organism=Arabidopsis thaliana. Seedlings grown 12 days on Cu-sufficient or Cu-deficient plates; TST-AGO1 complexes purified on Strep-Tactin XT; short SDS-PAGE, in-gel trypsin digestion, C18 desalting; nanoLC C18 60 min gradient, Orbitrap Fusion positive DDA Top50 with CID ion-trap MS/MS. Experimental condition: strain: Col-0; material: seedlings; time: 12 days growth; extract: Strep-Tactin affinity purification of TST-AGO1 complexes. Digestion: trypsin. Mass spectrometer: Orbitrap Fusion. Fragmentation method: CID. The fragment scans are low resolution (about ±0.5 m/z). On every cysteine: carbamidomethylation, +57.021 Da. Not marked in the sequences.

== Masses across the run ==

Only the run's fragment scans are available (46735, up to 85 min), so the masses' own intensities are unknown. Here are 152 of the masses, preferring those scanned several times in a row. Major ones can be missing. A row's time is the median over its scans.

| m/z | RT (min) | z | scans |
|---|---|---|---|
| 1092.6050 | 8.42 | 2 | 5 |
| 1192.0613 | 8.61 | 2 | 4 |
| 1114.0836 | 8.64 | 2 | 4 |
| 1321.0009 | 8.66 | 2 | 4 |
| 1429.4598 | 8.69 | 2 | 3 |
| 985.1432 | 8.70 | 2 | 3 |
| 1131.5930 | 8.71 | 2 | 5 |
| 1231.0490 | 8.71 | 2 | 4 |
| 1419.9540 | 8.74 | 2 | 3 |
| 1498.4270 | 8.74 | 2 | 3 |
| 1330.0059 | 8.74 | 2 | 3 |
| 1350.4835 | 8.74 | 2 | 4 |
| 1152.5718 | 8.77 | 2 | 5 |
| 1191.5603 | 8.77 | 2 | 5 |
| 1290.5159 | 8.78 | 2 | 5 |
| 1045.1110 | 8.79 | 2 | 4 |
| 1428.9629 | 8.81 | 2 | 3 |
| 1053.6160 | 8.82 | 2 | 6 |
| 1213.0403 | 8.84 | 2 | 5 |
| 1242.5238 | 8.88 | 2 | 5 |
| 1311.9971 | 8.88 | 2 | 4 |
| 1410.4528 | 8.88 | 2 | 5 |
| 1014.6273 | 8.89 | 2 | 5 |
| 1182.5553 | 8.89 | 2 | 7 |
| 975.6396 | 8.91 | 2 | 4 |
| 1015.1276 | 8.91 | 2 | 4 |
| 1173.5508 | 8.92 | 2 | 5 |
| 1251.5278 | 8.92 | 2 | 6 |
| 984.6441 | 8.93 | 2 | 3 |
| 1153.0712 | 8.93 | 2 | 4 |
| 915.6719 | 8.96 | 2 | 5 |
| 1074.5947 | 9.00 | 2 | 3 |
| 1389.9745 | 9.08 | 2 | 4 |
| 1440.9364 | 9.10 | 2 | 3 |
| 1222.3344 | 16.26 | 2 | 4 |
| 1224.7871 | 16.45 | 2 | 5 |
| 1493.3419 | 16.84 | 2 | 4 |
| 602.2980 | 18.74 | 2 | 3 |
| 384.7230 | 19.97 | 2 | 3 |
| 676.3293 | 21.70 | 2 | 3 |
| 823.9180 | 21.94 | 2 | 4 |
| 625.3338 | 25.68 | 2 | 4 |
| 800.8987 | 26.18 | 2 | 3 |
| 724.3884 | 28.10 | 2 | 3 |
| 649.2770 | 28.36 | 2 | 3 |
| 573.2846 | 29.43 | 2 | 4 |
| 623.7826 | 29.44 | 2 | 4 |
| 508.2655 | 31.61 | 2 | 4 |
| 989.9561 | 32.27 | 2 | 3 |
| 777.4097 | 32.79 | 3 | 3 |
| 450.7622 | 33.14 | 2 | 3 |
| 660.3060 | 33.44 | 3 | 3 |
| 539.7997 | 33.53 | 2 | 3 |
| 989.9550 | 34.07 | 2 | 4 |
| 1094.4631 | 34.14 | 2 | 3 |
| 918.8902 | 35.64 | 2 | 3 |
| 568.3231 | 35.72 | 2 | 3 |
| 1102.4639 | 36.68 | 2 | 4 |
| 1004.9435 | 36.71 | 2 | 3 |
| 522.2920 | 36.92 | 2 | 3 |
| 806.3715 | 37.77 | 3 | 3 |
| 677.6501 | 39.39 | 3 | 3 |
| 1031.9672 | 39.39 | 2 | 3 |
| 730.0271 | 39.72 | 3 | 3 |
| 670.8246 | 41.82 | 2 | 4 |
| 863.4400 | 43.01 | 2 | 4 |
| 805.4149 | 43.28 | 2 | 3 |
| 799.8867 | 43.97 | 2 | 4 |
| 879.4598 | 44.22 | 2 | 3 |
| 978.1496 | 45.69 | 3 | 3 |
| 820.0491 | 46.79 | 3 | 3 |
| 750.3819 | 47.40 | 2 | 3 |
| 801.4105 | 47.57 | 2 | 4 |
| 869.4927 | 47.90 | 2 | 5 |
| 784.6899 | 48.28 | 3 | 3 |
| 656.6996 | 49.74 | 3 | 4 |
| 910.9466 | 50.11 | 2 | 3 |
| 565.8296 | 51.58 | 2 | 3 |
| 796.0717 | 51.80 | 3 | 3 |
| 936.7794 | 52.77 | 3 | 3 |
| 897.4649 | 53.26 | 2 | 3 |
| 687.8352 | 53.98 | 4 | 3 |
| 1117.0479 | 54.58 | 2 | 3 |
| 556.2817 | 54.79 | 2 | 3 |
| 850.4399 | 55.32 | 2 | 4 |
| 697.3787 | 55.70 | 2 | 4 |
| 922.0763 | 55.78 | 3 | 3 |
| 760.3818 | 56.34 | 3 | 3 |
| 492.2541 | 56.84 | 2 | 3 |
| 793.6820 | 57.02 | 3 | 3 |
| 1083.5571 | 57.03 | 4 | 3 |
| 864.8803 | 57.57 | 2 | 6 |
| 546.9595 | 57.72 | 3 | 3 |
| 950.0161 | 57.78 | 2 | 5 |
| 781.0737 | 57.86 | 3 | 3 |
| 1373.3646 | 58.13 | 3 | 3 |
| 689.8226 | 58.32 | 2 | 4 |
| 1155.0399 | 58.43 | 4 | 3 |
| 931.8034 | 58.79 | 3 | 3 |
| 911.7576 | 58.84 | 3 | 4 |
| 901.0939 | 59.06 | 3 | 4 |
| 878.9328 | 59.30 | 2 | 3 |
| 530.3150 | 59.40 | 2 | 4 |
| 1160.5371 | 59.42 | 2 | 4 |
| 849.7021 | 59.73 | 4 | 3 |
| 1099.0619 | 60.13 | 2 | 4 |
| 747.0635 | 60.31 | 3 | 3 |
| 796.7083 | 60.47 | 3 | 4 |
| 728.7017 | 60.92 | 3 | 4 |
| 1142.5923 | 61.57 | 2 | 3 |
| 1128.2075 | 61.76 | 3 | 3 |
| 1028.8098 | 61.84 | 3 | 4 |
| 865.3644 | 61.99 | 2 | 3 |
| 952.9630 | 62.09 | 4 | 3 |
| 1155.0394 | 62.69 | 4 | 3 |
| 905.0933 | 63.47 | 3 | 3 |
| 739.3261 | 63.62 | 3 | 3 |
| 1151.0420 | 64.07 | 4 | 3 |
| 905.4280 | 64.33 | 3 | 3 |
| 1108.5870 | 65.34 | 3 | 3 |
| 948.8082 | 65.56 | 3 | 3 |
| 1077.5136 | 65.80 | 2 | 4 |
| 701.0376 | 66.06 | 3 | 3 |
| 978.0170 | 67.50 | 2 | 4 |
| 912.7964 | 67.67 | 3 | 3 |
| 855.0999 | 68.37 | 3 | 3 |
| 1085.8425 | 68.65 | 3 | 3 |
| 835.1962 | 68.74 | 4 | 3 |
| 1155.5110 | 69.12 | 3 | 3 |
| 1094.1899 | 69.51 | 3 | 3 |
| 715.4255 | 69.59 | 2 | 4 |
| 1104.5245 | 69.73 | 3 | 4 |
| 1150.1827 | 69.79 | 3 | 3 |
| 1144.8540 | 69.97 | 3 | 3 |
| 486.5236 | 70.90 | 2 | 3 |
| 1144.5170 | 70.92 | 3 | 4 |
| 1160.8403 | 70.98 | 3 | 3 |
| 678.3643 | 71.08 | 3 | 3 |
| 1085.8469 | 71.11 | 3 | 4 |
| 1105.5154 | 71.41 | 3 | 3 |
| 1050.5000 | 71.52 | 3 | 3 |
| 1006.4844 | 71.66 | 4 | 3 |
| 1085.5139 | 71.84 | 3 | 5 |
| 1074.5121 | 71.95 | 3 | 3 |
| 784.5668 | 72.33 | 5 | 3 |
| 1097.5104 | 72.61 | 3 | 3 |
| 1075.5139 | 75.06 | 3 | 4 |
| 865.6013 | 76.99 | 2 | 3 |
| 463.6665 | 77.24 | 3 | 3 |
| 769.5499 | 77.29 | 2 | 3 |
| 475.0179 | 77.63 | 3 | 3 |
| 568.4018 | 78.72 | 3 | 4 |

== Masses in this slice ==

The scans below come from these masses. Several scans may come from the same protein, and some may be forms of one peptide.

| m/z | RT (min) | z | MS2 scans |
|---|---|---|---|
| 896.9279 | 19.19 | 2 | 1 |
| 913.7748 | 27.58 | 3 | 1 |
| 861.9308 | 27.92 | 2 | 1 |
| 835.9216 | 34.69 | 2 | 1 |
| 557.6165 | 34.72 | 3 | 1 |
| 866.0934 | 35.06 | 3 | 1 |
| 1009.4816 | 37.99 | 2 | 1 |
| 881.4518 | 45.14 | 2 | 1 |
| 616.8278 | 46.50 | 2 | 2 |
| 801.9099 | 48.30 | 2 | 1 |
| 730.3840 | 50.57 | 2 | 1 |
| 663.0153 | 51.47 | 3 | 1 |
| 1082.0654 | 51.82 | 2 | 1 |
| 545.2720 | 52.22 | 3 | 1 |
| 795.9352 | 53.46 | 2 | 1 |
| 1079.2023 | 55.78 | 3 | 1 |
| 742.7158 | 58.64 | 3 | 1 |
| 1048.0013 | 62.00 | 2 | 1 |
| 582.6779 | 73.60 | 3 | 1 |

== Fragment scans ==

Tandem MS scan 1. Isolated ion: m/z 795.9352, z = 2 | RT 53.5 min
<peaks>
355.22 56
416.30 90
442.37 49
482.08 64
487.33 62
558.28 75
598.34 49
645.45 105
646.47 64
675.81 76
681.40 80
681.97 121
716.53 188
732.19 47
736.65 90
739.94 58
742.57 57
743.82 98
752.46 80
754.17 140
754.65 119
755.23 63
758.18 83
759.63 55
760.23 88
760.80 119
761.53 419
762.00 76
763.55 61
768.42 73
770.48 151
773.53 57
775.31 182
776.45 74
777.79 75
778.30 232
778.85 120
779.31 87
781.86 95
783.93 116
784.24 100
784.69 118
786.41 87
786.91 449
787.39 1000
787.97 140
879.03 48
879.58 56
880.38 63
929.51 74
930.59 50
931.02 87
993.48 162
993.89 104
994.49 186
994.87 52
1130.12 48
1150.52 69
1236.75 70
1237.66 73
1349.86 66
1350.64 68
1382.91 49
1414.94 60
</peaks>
Peak assignments: 416.30 (y4), 487.33 (y5), 558.28 (y6), 645.45 (y7), 716.53 (y8), 879.58 (y9), 993.48 (y10), 1236.75 (y13), 1349.86 (y14), 732.19 (y15²⁺), 355.22 (b3), 442.37 (b4), 598.34 (b6), 929.51 (b9-NH3), 787.39 (parent-H2O²⁺), 930.59 (b9-NH3 13C)
Assignment: QILSGVNYASAAAGIR (99%)
Source protein: GDSL esterase/lipase At1g29670 (At1g29670, Q9C7N4)

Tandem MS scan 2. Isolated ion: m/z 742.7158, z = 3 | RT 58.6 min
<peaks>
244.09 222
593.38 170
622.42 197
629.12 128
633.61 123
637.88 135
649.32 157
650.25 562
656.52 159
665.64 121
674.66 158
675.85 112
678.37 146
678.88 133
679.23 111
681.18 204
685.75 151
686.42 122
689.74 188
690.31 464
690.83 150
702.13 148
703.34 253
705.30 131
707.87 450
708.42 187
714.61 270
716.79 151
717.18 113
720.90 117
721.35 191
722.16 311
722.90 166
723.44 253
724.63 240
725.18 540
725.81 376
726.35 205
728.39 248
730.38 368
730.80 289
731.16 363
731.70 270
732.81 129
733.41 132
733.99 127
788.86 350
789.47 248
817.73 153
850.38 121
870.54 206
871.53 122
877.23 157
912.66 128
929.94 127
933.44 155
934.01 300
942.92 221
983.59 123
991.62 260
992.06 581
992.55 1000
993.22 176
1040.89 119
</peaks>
Peak assignments: 244.09 (y2), 593.38 (y5), 650.25 (y6), 721.35 (b6), 850.38 (b7), 633.61 (b12²⁺), 690.31 (b13²⁺), 788.86 (b15²⁺), 992.06 (b19²⁺), 1040.89 (b20²⁺), 703.34 (b6-H2O), 730.38 (b14-H2O²⁺), 817.73 (y16²⁺ or b16²⁺)
Assignment: DFESNKESSGALIVVGSYVPK (99%)
Source protein: T10O22.24 (Q9LM23)

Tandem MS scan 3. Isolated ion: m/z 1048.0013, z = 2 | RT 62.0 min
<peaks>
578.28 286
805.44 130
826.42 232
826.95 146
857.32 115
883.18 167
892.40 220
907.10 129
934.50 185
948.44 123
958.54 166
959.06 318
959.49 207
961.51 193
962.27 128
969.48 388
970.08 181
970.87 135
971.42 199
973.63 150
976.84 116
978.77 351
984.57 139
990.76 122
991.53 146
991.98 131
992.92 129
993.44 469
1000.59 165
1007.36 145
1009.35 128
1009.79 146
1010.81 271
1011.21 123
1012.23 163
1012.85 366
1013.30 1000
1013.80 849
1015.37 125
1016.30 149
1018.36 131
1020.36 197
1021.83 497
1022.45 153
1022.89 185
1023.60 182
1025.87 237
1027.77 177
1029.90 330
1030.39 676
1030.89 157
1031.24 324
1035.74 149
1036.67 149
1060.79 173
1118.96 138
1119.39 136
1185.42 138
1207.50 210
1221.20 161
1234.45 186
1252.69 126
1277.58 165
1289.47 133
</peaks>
Peak assignments: 578.28 (y6), 805.44 (y8), 892.40 (y9), 993.44 (y10), 826.95 (y17²⁺), 958.54 (b9), 1015.37 (b10), 826.42 (b8-H2O)
Assignment: [+42.0106]-SSLLNSSINGSTSNLSDGSGR (90%)
Source protein: NOT2 / NOT3 / NOT5 family (NOT2A, A8MR45)

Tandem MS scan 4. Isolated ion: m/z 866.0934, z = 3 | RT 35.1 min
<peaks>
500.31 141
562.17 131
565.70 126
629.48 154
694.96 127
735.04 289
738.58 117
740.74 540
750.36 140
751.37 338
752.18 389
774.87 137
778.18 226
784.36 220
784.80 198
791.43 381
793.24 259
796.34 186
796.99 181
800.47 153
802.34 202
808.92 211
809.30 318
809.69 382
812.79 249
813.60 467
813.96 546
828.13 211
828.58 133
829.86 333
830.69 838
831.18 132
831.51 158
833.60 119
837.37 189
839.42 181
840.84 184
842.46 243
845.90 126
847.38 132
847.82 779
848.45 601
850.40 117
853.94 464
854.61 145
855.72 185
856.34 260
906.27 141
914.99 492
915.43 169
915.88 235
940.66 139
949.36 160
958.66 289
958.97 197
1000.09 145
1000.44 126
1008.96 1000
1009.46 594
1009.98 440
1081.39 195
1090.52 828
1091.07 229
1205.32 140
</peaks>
Peak assignments: 740.74 (y12²⁺), 784.36 (y13²⁺), 828.13 (y14²⁺), 914.99 (y16²⁺), 958.66 (y17²⁺), 1008.96 (y18²⁺), 1090.52 (y19²⁺), 562.17 (b5-H2O), 750.36 (b7-H2O), 837.37 (b8-H2O or y22³⁺)
Assignment: STDLYTSSSSSPQQQQQTPTIRR (90%)
Source protein: ER membrane protein complex subunit 10 (At1g65270, A0A654EWV8)

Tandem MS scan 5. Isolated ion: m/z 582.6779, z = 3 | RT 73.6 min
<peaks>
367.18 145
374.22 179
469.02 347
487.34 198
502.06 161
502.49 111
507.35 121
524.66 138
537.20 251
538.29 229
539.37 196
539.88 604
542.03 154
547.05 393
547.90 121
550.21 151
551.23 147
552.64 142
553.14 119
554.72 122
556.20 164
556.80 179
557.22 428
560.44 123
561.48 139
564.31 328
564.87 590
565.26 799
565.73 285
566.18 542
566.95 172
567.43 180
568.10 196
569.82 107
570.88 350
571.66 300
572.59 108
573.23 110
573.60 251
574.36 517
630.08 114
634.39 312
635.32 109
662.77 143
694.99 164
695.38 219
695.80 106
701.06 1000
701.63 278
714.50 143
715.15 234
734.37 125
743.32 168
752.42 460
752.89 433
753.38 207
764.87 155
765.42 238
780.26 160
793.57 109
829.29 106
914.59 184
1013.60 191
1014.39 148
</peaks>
Peak assignments: 374.22 (y3), 487.34 (y4), 634.39 (y5), 694.99 (y12²⁺), 752.42 (y13²⁺), 539.88 (y14³⁺), 914.59 (b8), 1013.60 (b9), 507.35 (b9²⁺), 557.22 (b10²⁺), 635.32 (y5 13C)
Assignment: [+42.0106]-SLDTVDKLVVFLAKR (98%)
Source protein: Peroxisomal membrane protein 11B (PEX11B, Q9STY0)

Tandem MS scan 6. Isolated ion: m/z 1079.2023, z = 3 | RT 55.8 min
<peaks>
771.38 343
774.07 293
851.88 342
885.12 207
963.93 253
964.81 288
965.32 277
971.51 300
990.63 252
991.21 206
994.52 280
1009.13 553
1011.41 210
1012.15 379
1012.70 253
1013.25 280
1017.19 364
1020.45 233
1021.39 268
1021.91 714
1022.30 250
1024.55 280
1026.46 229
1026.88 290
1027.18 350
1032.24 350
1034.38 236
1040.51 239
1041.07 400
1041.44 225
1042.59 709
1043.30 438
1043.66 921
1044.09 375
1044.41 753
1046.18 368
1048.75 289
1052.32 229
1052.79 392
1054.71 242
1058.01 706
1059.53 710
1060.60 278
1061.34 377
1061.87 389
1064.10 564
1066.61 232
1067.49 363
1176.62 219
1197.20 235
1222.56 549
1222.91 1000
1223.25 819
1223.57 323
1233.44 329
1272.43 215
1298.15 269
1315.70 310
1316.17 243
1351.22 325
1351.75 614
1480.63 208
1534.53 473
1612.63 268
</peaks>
Peak assignments: 771.38 (y8), 1042.59 (y11), 1222.91 (y25²⁺), 1315.70 (y27²⁺), 1351.22 (y28²⁺), 1197.20 (b24²⁺), 1024.55 (y11-H2O), 1272.43 (y26²⁺ or b26-H2O²⁺)
Assignment: AM[+15.9949]ESVASVPSADLTEKGSDLTSLSAPAISNGGR selected as M+1 (70%)
Source protein: Pre-mRNA-processing protein 40C (PRP40C, Q9LT25), if the peptide is right

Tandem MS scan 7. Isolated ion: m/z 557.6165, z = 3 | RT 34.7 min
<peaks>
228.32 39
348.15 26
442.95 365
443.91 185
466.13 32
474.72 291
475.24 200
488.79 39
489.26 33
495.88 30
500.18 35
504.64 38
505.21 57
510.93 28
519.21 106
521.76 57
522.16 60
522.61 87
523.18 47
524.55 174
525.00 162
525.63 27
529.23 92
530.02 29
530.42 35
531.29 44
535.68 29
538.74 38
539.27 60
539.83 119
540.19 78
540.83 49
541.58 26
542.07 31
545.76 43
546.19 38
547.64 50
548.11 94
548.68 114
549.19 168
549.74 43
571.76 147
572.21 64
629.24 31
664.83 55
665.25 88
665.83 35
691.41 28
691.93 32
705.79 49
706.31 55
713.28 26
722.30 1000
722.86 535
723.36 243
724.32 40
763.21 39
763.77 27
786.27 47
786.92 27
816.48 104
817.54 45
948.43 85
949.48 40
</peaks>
Peak assignments: 691.41 (y6), 948.43 (y8), 474.72 (y8²⁺), 571.76 (y10²⁺), 629.24 (y11²⁺), 665.25 (y12²⁺), 722.30 (y13²⁺), 525.00 (y14³⁺), 529.23 (b5), 705.79 (b13²⁺), 949.48 (y8 13C)
Assignment: VKDADGHPCFALVNK (99%)
Source protein: Ricin B-like lectin EULS3 (EULS3, Q945P1)

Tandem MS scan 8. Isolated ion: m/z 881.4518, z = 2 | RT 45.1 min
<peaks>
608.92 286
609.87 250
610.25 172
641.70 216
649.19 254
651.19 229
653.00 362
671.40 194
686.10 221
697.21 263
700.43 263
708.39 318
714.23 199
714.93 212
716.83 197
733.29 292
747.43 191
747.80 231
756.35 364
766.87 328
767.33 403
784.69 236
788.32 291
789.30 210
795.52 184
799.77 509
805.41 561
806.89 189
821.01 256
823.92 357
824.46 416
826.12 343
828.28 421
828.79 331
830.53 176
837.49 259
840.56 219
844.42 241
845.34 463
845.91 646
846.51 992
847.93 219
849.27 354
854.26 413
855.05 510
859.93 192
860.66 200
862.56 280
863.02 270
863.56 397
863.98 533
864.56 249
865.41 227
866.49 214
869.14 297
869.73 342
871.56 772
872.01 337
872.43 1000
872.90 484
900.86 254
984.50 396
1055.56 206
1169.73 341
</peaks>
Peak assignments: 708.39 (y6), 871.56 (y7), 984.50 (y8), 1055.56 (y9), 1169.73 (y10), 872.43 (parent-H2O²⁺)
Assignment: YSTQLNALYNYGARK (99%)
Source protein: GDSL esterase/lipase At1g29670 (At1g29670, Q9C7N4)

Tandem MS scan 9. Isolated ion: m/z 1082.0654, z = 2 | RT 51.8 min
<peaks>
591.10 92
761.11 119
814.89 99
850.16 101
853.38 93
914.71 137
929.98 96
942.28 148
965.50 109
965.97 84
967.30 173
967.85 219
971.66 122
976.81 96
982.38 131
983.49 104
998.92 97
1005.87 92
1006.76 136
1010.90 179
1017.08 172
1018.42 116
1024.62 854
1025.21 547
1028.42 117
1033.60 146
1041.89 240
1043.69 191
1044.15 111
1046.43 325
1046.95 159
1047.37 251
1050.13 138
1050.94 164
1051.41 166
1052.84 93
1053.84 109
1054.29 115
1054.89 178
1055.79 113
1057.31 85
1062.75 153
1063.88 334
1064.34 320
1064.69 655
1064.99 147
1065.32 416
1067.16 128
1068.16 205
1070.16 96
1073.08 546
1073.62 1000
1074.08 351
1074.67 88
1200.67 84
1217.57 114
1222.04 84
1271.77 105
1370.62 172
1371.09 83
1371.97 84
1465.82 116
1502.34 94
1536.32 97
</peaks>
Peak assignments: 591.10 (y5), 1217.57 (y12), 1033.60 (b10), 1073.08 (parent-H2O²⁺)
Assignment: QILSGVNYASAAAGIREETGR (60%)
Source protein: GDSL esterase/lipase At1g29670 (At1g29670, Q9C7N4), if the peptide is right

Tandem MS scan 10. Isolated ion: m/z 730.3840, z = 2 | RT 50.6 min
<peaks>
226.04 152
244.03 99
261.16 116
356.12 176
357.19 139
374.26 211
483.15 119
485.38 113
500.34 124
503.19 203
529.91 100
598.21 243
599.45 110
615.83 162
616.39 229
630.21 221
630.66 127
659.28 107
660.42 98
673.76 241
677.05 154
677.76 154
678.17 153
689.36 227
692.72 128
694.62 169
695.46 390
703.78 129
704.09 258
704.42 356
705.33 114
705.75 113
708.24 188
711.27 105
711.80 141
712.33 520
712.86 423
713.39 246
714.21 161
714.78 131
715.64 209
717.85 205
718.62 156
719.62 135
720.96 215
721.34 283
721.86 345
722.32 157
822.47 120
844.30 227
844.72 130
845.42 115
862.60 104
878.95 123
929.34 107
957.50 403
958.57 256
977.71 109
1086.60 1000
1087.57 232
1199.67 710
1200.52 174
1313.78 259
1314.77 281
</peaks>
Peak assignments: 261.16 (y2), 374.26 (y3), 503.19 (y4), 616.39 (y5), 715.64 (y6), 862.60 (y7), 977.71 (y8), 483.15 (b3), 598.21 (b4), 844.30 (b6), 957.50 (b7), 1086.60 (b8), 1199.67 (b9), 1313.78 (b10), 485.38 (y4-H2O), 721.86 (parent-H2O²⁺), 958.57 (b7 13C), 1087.57 (b8 13C), 1200.52 (b9 13C)
Assignment: YYRDFVLELNK (99%)
Source protein: Caffeoyl-CoA O-methyltransferase 1 (CCOAOMT1, O49499)

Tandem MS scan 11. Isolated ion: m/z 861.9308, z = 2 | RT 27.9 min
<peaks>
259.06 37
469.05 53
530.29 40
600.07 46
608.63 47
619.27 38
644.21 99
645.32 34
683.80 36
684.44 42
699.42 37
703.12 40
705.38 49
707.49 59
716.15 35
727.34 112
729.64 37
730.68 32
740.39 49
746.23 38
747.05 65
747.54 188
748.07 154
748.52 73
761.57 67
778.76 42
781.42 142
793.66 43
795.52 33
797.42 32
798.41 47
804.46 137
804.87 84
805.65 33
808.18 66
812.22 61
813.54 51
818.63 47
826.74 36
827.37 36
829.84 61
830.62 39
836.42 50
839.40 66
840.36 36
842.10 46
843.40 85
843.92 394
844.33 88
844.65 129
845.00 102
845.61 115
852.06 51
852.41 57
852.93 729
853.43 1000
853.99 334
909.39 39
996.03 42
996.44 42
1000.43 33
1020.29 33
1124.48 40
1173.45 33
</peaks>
Peak assignments: 530.29 (y4), 644.21 (y5), 781.42 (y6), 909.39 (y7), 996.44 (y8), 1124.48 (y9), 727.34 (b6), 469.05 (b4-NH3), 797.42 (b7-NH3), 699.42 (a6), 852.93 (parent-H2O²⁺), 645.32 (y5 13C)
Assignment: QVEELQSQHNQNLR (99%)
Source protein: T10O22.24 (Q9LM23)

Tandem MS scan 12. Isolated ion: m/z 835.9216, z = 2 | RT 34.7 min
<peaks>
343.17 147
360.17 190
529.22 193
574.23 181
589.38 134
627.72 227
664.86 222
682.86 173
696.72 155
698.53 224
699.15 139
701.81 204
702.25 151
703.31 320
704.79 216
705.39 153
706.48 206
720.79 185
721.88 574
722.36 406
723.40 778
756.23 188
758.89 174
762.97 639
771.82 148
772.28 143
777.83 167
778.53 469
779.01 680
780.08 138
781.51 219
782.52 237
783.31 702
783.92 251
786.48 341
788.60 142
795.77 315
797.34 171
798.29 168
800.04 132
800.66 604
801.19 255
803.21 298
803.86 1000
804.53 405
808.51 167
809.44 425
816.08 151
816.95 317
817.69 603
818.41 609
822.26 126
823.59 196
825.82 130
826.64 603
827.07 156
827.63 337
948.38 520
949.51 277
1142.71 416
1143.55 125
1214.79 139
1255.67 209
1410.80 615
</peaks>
The same neutral mass as scan 7, at another charge and at about the same time. The peaks in common include that scan's b5, y8, y12²⁺ and y13²⁺.
Peak assignments: 360.17 (y3), 948.38 (y8), 1142.71 (y10), 664.86 (y12²⁺), 722.36 (y13²⁺), 786.48 (y14²⁺), 343.17 (b3), 529.22 (b5), 723.40 (b7), 1410.80 (b13), 762.97 (b14²⁺), 705.39 (b7-H2O), 706.48 (b7-NH3), 826.64 (parent-H2O²⁺), 949.51 (y8 13C), 1143.55 (y10 13C)
Assignment: VKDADGHPCFALVNK (99%)
Source protein: Ricin B-like lectin EULS3 (EULS3, Q945P1)

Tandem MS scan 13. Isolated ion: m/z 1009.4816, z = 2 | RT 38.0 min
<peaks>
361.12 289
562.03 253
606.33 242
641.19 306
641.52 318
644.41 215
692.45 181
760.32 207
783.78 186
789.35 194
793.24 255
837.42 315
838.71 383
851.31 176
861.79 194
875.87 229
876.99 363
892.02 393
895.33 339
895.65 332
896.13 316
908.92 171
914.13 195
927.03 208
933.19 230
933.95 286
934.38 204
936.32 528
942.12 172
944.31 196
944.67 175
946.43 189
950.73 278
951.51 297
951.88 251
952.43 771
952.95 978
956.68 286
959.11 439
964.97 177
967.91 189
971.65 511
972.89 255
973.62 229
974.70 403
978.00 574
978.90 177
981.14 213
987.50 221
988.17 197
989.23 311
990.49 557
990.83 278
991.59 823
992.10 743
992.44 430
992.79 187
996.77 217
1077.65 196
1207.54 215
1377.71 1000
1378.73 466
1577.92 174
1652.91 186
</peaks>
Peak assignments: 692.45 (y7), 793.24 (y8), 1377.71 (y14), 783.78 (y16²⁺), 1652.91 (y17), 952.95 (y19²⁺), 837.42 (b8), 1207.54 (b12-H2O), 641.19 (b6 or y13²⁺), 1378.73 (y14 13C)
Assignment: LHDSGMPVSSTITSEANSGK (90%)
Source protein: Pre-mRNA-processing protein 40C (PRP40C, Q9LT25)

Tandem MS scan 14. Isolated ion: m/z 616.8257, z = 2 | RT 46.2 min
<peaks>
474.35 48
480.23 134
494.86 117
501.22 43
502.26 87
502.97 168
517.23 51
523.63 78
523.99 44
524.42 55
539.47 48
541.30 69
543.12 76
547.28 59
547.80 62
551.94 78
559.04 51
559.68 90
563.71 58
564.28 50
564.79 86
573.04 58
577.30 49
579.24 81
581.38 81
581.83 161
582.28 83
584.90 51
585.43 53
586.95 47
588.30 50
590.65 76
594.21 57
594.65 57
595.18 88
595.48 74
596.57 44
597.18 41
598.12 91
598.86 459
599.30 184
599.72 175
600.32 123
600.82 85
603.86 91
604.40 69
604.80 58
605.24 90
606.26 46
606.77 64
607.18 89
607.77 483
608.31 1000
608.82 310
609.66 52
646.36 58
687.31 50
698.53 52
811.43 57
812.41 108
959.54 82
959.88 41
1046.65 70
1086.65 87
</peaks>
Peak assignments: 474.35 (y4), 698.53 (y6), 812.41 (y7), 959.54 (y8), 480.23 (y8²⁺), 1046.65 (y9), 1086.65 (b9), 517.23 (b4-H2O), 604.40 (b5-H2O), 605.24 (b5-NH3), 608.31 (parent-H2O²⁺), 606.26 (b5-NH3 13C)
Assignment: WSFNSHTILK (99%)
Source protein: ER membrane protein complex subunit 10 (At1g65270, A0A654EWV8)

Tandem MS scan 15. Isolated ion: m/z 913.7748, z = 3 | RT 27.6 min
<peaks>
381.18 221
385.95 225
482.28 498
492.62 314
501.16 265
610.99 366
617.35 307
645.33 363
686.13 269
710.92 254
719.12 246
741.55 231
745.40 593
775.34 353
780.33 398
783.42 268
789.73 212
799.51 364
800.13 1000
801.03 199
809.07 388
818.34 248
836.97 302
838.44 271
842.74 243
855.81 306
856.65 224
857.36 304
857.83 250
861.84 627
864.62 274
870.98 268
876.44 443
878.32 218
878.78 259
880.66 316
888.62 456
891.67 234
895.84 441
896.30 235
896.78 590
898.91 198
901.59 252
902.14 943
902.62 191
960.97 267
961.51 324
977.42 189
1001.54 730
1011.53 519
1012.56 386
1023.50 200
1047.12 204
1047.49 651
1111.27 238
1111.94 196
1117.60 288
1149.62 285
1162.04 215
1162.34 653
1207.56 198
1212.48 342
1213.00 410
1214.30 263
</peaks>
Peak assignments: 617.35 (y5), 745.40 (y6), 1001.54 (y8), 896.78 (y16²⁺), 960.97 (y17²⁺), 1011.53 (y18²⁺), 1047.49 (y19²⁺), 1111.94 (y20²⁺), 741.55 (y20³⁺), 1162.34 (y21²⁺), 775.34 (y21³⁺), 1213.00 (y22²⁺), 809.07 (y22³⁺), 842.74 (y23³⁺), 876.44 (y24³⁺), 780.33 (b22³⁺), 818.34 (b23³⁺), 1117.60 (b11-H2O)
Assignment: [+42.0106]-ATTTTEATKTSSTNGEDQKQSQNLR (90%)
Source protein: Caffeoyl-CoA O-methyltransferase 1 (CCOAOMT1, O49499)

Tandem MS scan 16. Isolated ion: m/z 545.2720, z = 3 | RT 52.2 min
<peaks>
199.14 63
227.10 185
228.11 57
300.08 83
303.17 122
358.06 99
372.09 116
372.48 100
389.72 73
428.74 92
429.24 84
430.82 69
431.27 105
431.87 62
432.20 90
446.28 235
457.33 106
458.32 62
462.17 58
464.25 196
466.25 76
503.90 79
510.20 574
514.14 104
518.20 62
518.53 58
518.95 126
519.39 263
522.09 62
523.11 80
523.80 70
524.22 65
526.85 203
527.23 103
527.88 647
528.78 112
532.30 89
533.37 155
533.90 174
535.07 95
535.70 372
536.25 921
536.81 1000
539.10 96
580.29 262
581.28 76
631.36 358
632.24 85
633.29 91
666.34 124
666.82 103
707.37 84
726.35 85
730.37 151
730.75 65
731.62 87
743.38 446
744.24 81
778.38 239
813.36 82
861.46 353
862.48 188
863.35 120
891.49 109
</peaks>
Peak assignments: 303.17 (y3), 466.25 (y4), 580.29 (y5), 743.38 (y6), 428.74 (y7²⁺), 464.25 (y8²⁺), 707.37 (b6), 778.38 (b7), 389.72 (b7²⁺), 891.49 (b8), 446.28 (b8²⁺), 527.88 (b9²⁺), 666.34 (b11²⁺), 730.37 (b13²⁺), 726.35 (y6-NH3), 462.17 (b4-H2O), 518.95 (b9-H2O²⁺), 581.28 (y5 13C), 744.24 (y6 13C)
Assignment: YSTQLNALYNYGAR (90%)
Source protein: GDSL esterase/lipase At1g29670 (At1g29670, Q9C7N4)

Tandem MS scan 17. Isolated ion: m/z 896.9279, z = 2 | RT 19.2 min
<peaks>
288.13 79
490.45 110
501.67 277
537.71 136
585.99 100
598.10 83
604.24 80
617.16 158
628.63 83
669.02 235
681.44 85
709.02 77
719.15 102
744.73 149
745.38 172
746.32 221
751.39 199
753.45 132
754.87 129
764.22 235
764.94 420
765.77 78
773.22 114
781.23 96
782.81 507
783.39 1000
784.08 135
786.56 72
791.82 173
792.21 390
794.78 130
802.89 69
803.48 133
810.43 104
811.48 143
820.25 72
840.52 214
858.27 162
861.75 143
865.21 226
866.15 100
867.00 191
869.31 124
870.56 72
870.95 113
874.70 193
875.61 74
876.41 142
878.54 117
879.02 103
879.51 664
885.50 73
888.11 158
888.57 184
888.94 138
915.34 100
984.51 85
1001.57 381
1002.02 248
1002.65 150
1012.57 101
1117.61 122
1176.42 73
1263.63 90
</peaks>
Relative to scan 15, the neutral mass is about 946.46 Da lighter. Shared peaks include that scan's y5, y6 and y8.
Peak assignments: 288.13 (y2), 617.16 (y5), 745.38 (y6), 1001.57 (y8), 709.02 (y12²⁺), 802.89 (y14²⁺), 792.21 (b8), 1176.42 (b11), 1263.63 (b12), 753.45 (b14²⁺), 984.51 (y8-NH3), 888.11 (parent-H2O²⁺)
Assignment: TSSTNGEDQKQSQNLR (90%)
Source protein: Caffeoyl-CoA O-methyltransferase 1 (CCOAOMT1, O49499)

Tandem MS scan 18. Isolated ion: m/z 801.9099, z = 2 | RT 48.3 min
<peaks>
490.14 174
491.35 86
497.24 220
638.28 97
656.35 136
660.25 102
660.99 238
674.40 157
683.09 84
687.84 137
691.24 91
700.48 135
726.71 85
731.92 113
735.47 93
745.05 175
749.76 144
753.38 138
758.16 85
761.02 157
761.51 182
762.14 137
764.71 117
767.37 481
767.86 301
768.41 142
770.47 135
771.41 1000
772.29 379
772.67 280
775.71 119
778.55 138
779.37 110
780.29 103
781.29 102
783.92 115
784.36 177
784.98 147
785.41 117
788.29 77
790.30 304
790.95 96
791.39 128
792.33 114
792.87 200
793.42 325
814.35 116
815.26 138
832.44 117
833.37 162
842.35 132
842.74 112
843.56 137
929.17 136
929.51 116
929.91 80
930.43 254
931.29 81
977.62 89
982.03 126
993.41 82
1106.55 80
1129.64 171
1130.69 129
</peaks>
Peak assignments: 490.14 (y5), 771.41 (y8), 1129.64 (y12), 832.44 (b9), 656.35 (b7-H2O or y7-H2O), 674.40 (y7 or b7), 929.51 (y10 or b10), 792.87 (parent-H2O²⁺), 772.29 (y8 13C), 1130.69 (y12 13C)
Assignment: GSDLTSLSAPAISNGGR (90%)
Source protein: Pre-mRNA-processing protein 40C (PRP40C, Q9LT25)

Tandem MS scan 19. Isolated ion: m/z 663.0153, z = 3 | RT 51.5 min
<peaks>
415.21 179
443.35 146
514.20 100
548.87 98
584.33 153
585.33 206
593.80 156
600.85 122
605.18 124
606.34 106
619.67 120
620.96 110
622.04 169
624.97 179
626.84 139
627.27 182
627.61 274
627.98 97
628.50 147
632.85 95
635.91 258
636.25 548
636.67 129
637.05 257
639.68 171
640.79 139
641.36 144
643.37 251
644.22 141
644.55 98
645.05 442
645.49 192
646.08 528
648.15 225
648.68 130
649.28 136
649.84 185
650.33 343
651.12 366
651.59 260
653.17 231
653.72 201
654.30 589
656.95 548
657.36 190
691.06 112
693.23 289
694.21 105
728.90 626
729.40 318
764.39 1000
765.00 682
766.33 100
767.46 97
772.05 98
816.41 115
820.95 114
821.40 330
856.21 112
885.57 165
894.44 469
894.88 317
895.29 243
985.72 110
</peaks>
Peak assignments: 766.33 (y7), 593.80 (y11²⁺), 728.90 (y14²⁺), 764.39 (y15²⁺), 821.40 (y16²⁺), 894.44 (y17²⁺), 584.33 (b6-H2O), 885.57 (b17²⁺ or y17-H2O²⁺), 656.95 (parent-H2O³⁺)
Assignment: QAFIAAAQSFDAYKGTVAK (99%)
Source protein: Endochitinase At2g43620 (At2g43620, O22841)

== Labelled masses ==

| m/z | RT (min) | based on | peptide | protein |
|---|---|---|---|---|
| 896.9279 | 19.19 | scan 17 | TSSTNGEDQKQSQNLR | CCOAOMT1 |
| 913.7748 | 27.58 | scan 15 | [+42.0106]-ATTTTEATKTSSTNGEDQKQSQNLR | CCOAOMT1 |
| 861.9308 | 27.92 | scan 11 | QVEELQSQHNQNLR | T10O22.24 (Q9LM23) |
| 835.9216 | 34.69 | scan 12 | VKDADGHPCFALVNK | EULS3 |
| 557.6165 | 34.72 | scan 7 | VKDADGHPCFALVNK | EULS3 |
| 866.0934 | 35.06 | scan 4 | STDLYTSSSSSPQQQQQTPTIRR | ER membrane protein complex subunit 10 (A0A654EWV8) |
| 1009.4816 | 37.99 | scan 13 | LHDSGMPVSSTITSEANSGK | PRP40C |
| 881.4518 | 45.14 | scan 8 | YSTQLNALYNYGARK | At1g29670 |
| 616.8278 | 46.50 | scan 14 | WSFNSHTILK | ER membrane protein complex subunit 10 (A0A654EWV8) |
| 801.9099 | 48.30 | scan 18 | GSDLTSLSAPAISNGGR | PRP40C |
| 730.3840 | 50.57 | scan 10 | YYRDFVLELNK | CCOAOMT1 |
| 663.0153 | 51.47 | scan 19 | QAFIAAAQSFDAYKGTVAK | At2g43620 |
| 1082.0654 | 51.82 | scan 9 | QILSGVNYASAAAGIREETGR (uncertain) | At1g29670, if the peptide is right |
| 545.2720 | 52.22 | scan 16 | YSTQLNALYNYGAR | At1g29670 |
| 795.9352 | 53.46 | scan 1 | QILSGVNYASAAAGIR | At1g29670 |
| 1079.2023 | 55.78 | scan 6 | AM[+15.9949]ESVASVPSADLTEKGSDLTSLSAPAISNGGR selected as M+1 (uncertain) | PRP40C, if the peptide is right |
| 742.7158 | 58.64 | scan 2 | DFESNKESSGALIVVGSYVPK | T10O22.24 (Q9LM23) |
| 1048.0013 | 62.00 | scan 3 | [+42.0106]-SSLLNSSINGSTSNLSDGSGR | NOT2A |
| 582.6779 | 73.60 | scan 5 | [+42.0106]-SLDTVDKLVVFLAKR | PEX11B |

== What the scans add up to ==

- Scans 1, 8 and 16: 3 peptides of GDSL esterase/lipase At1g29670 (At1g29670, Q9C7N4). These scans cover residues 101-116 and 200-214 of its 363 residues. Scan 9 may belong here too.
- Scans 2 and 11: 2 peptides of T10O22.24 (Q9LM23). These scans cover residues 988-1008 and 1012-1025 of its 1486 residues.
- Scans 4 and 14: 2 peptides of ER membrane protein complex subunit 10 (At1g65270, A0A654EWV8). These scans cover residues 42-64 and 204-213 of its 292 residues.
- Scans 10, 15 and 17: 3 peptides of Caffeoyl-CoA O-methyltransferase 1 (CCOAOMT1, O49499). These scans cover residues 2-26 and 223-233 of its 259 residues.
- Scans 13 and 18: 2 peptides of Pre-mRNA-processing protein 40C (PRP40C, Q9LT25). These scans cover residues 356-372 and 394-413 of its 835 residues. Scan 6 may belong here too.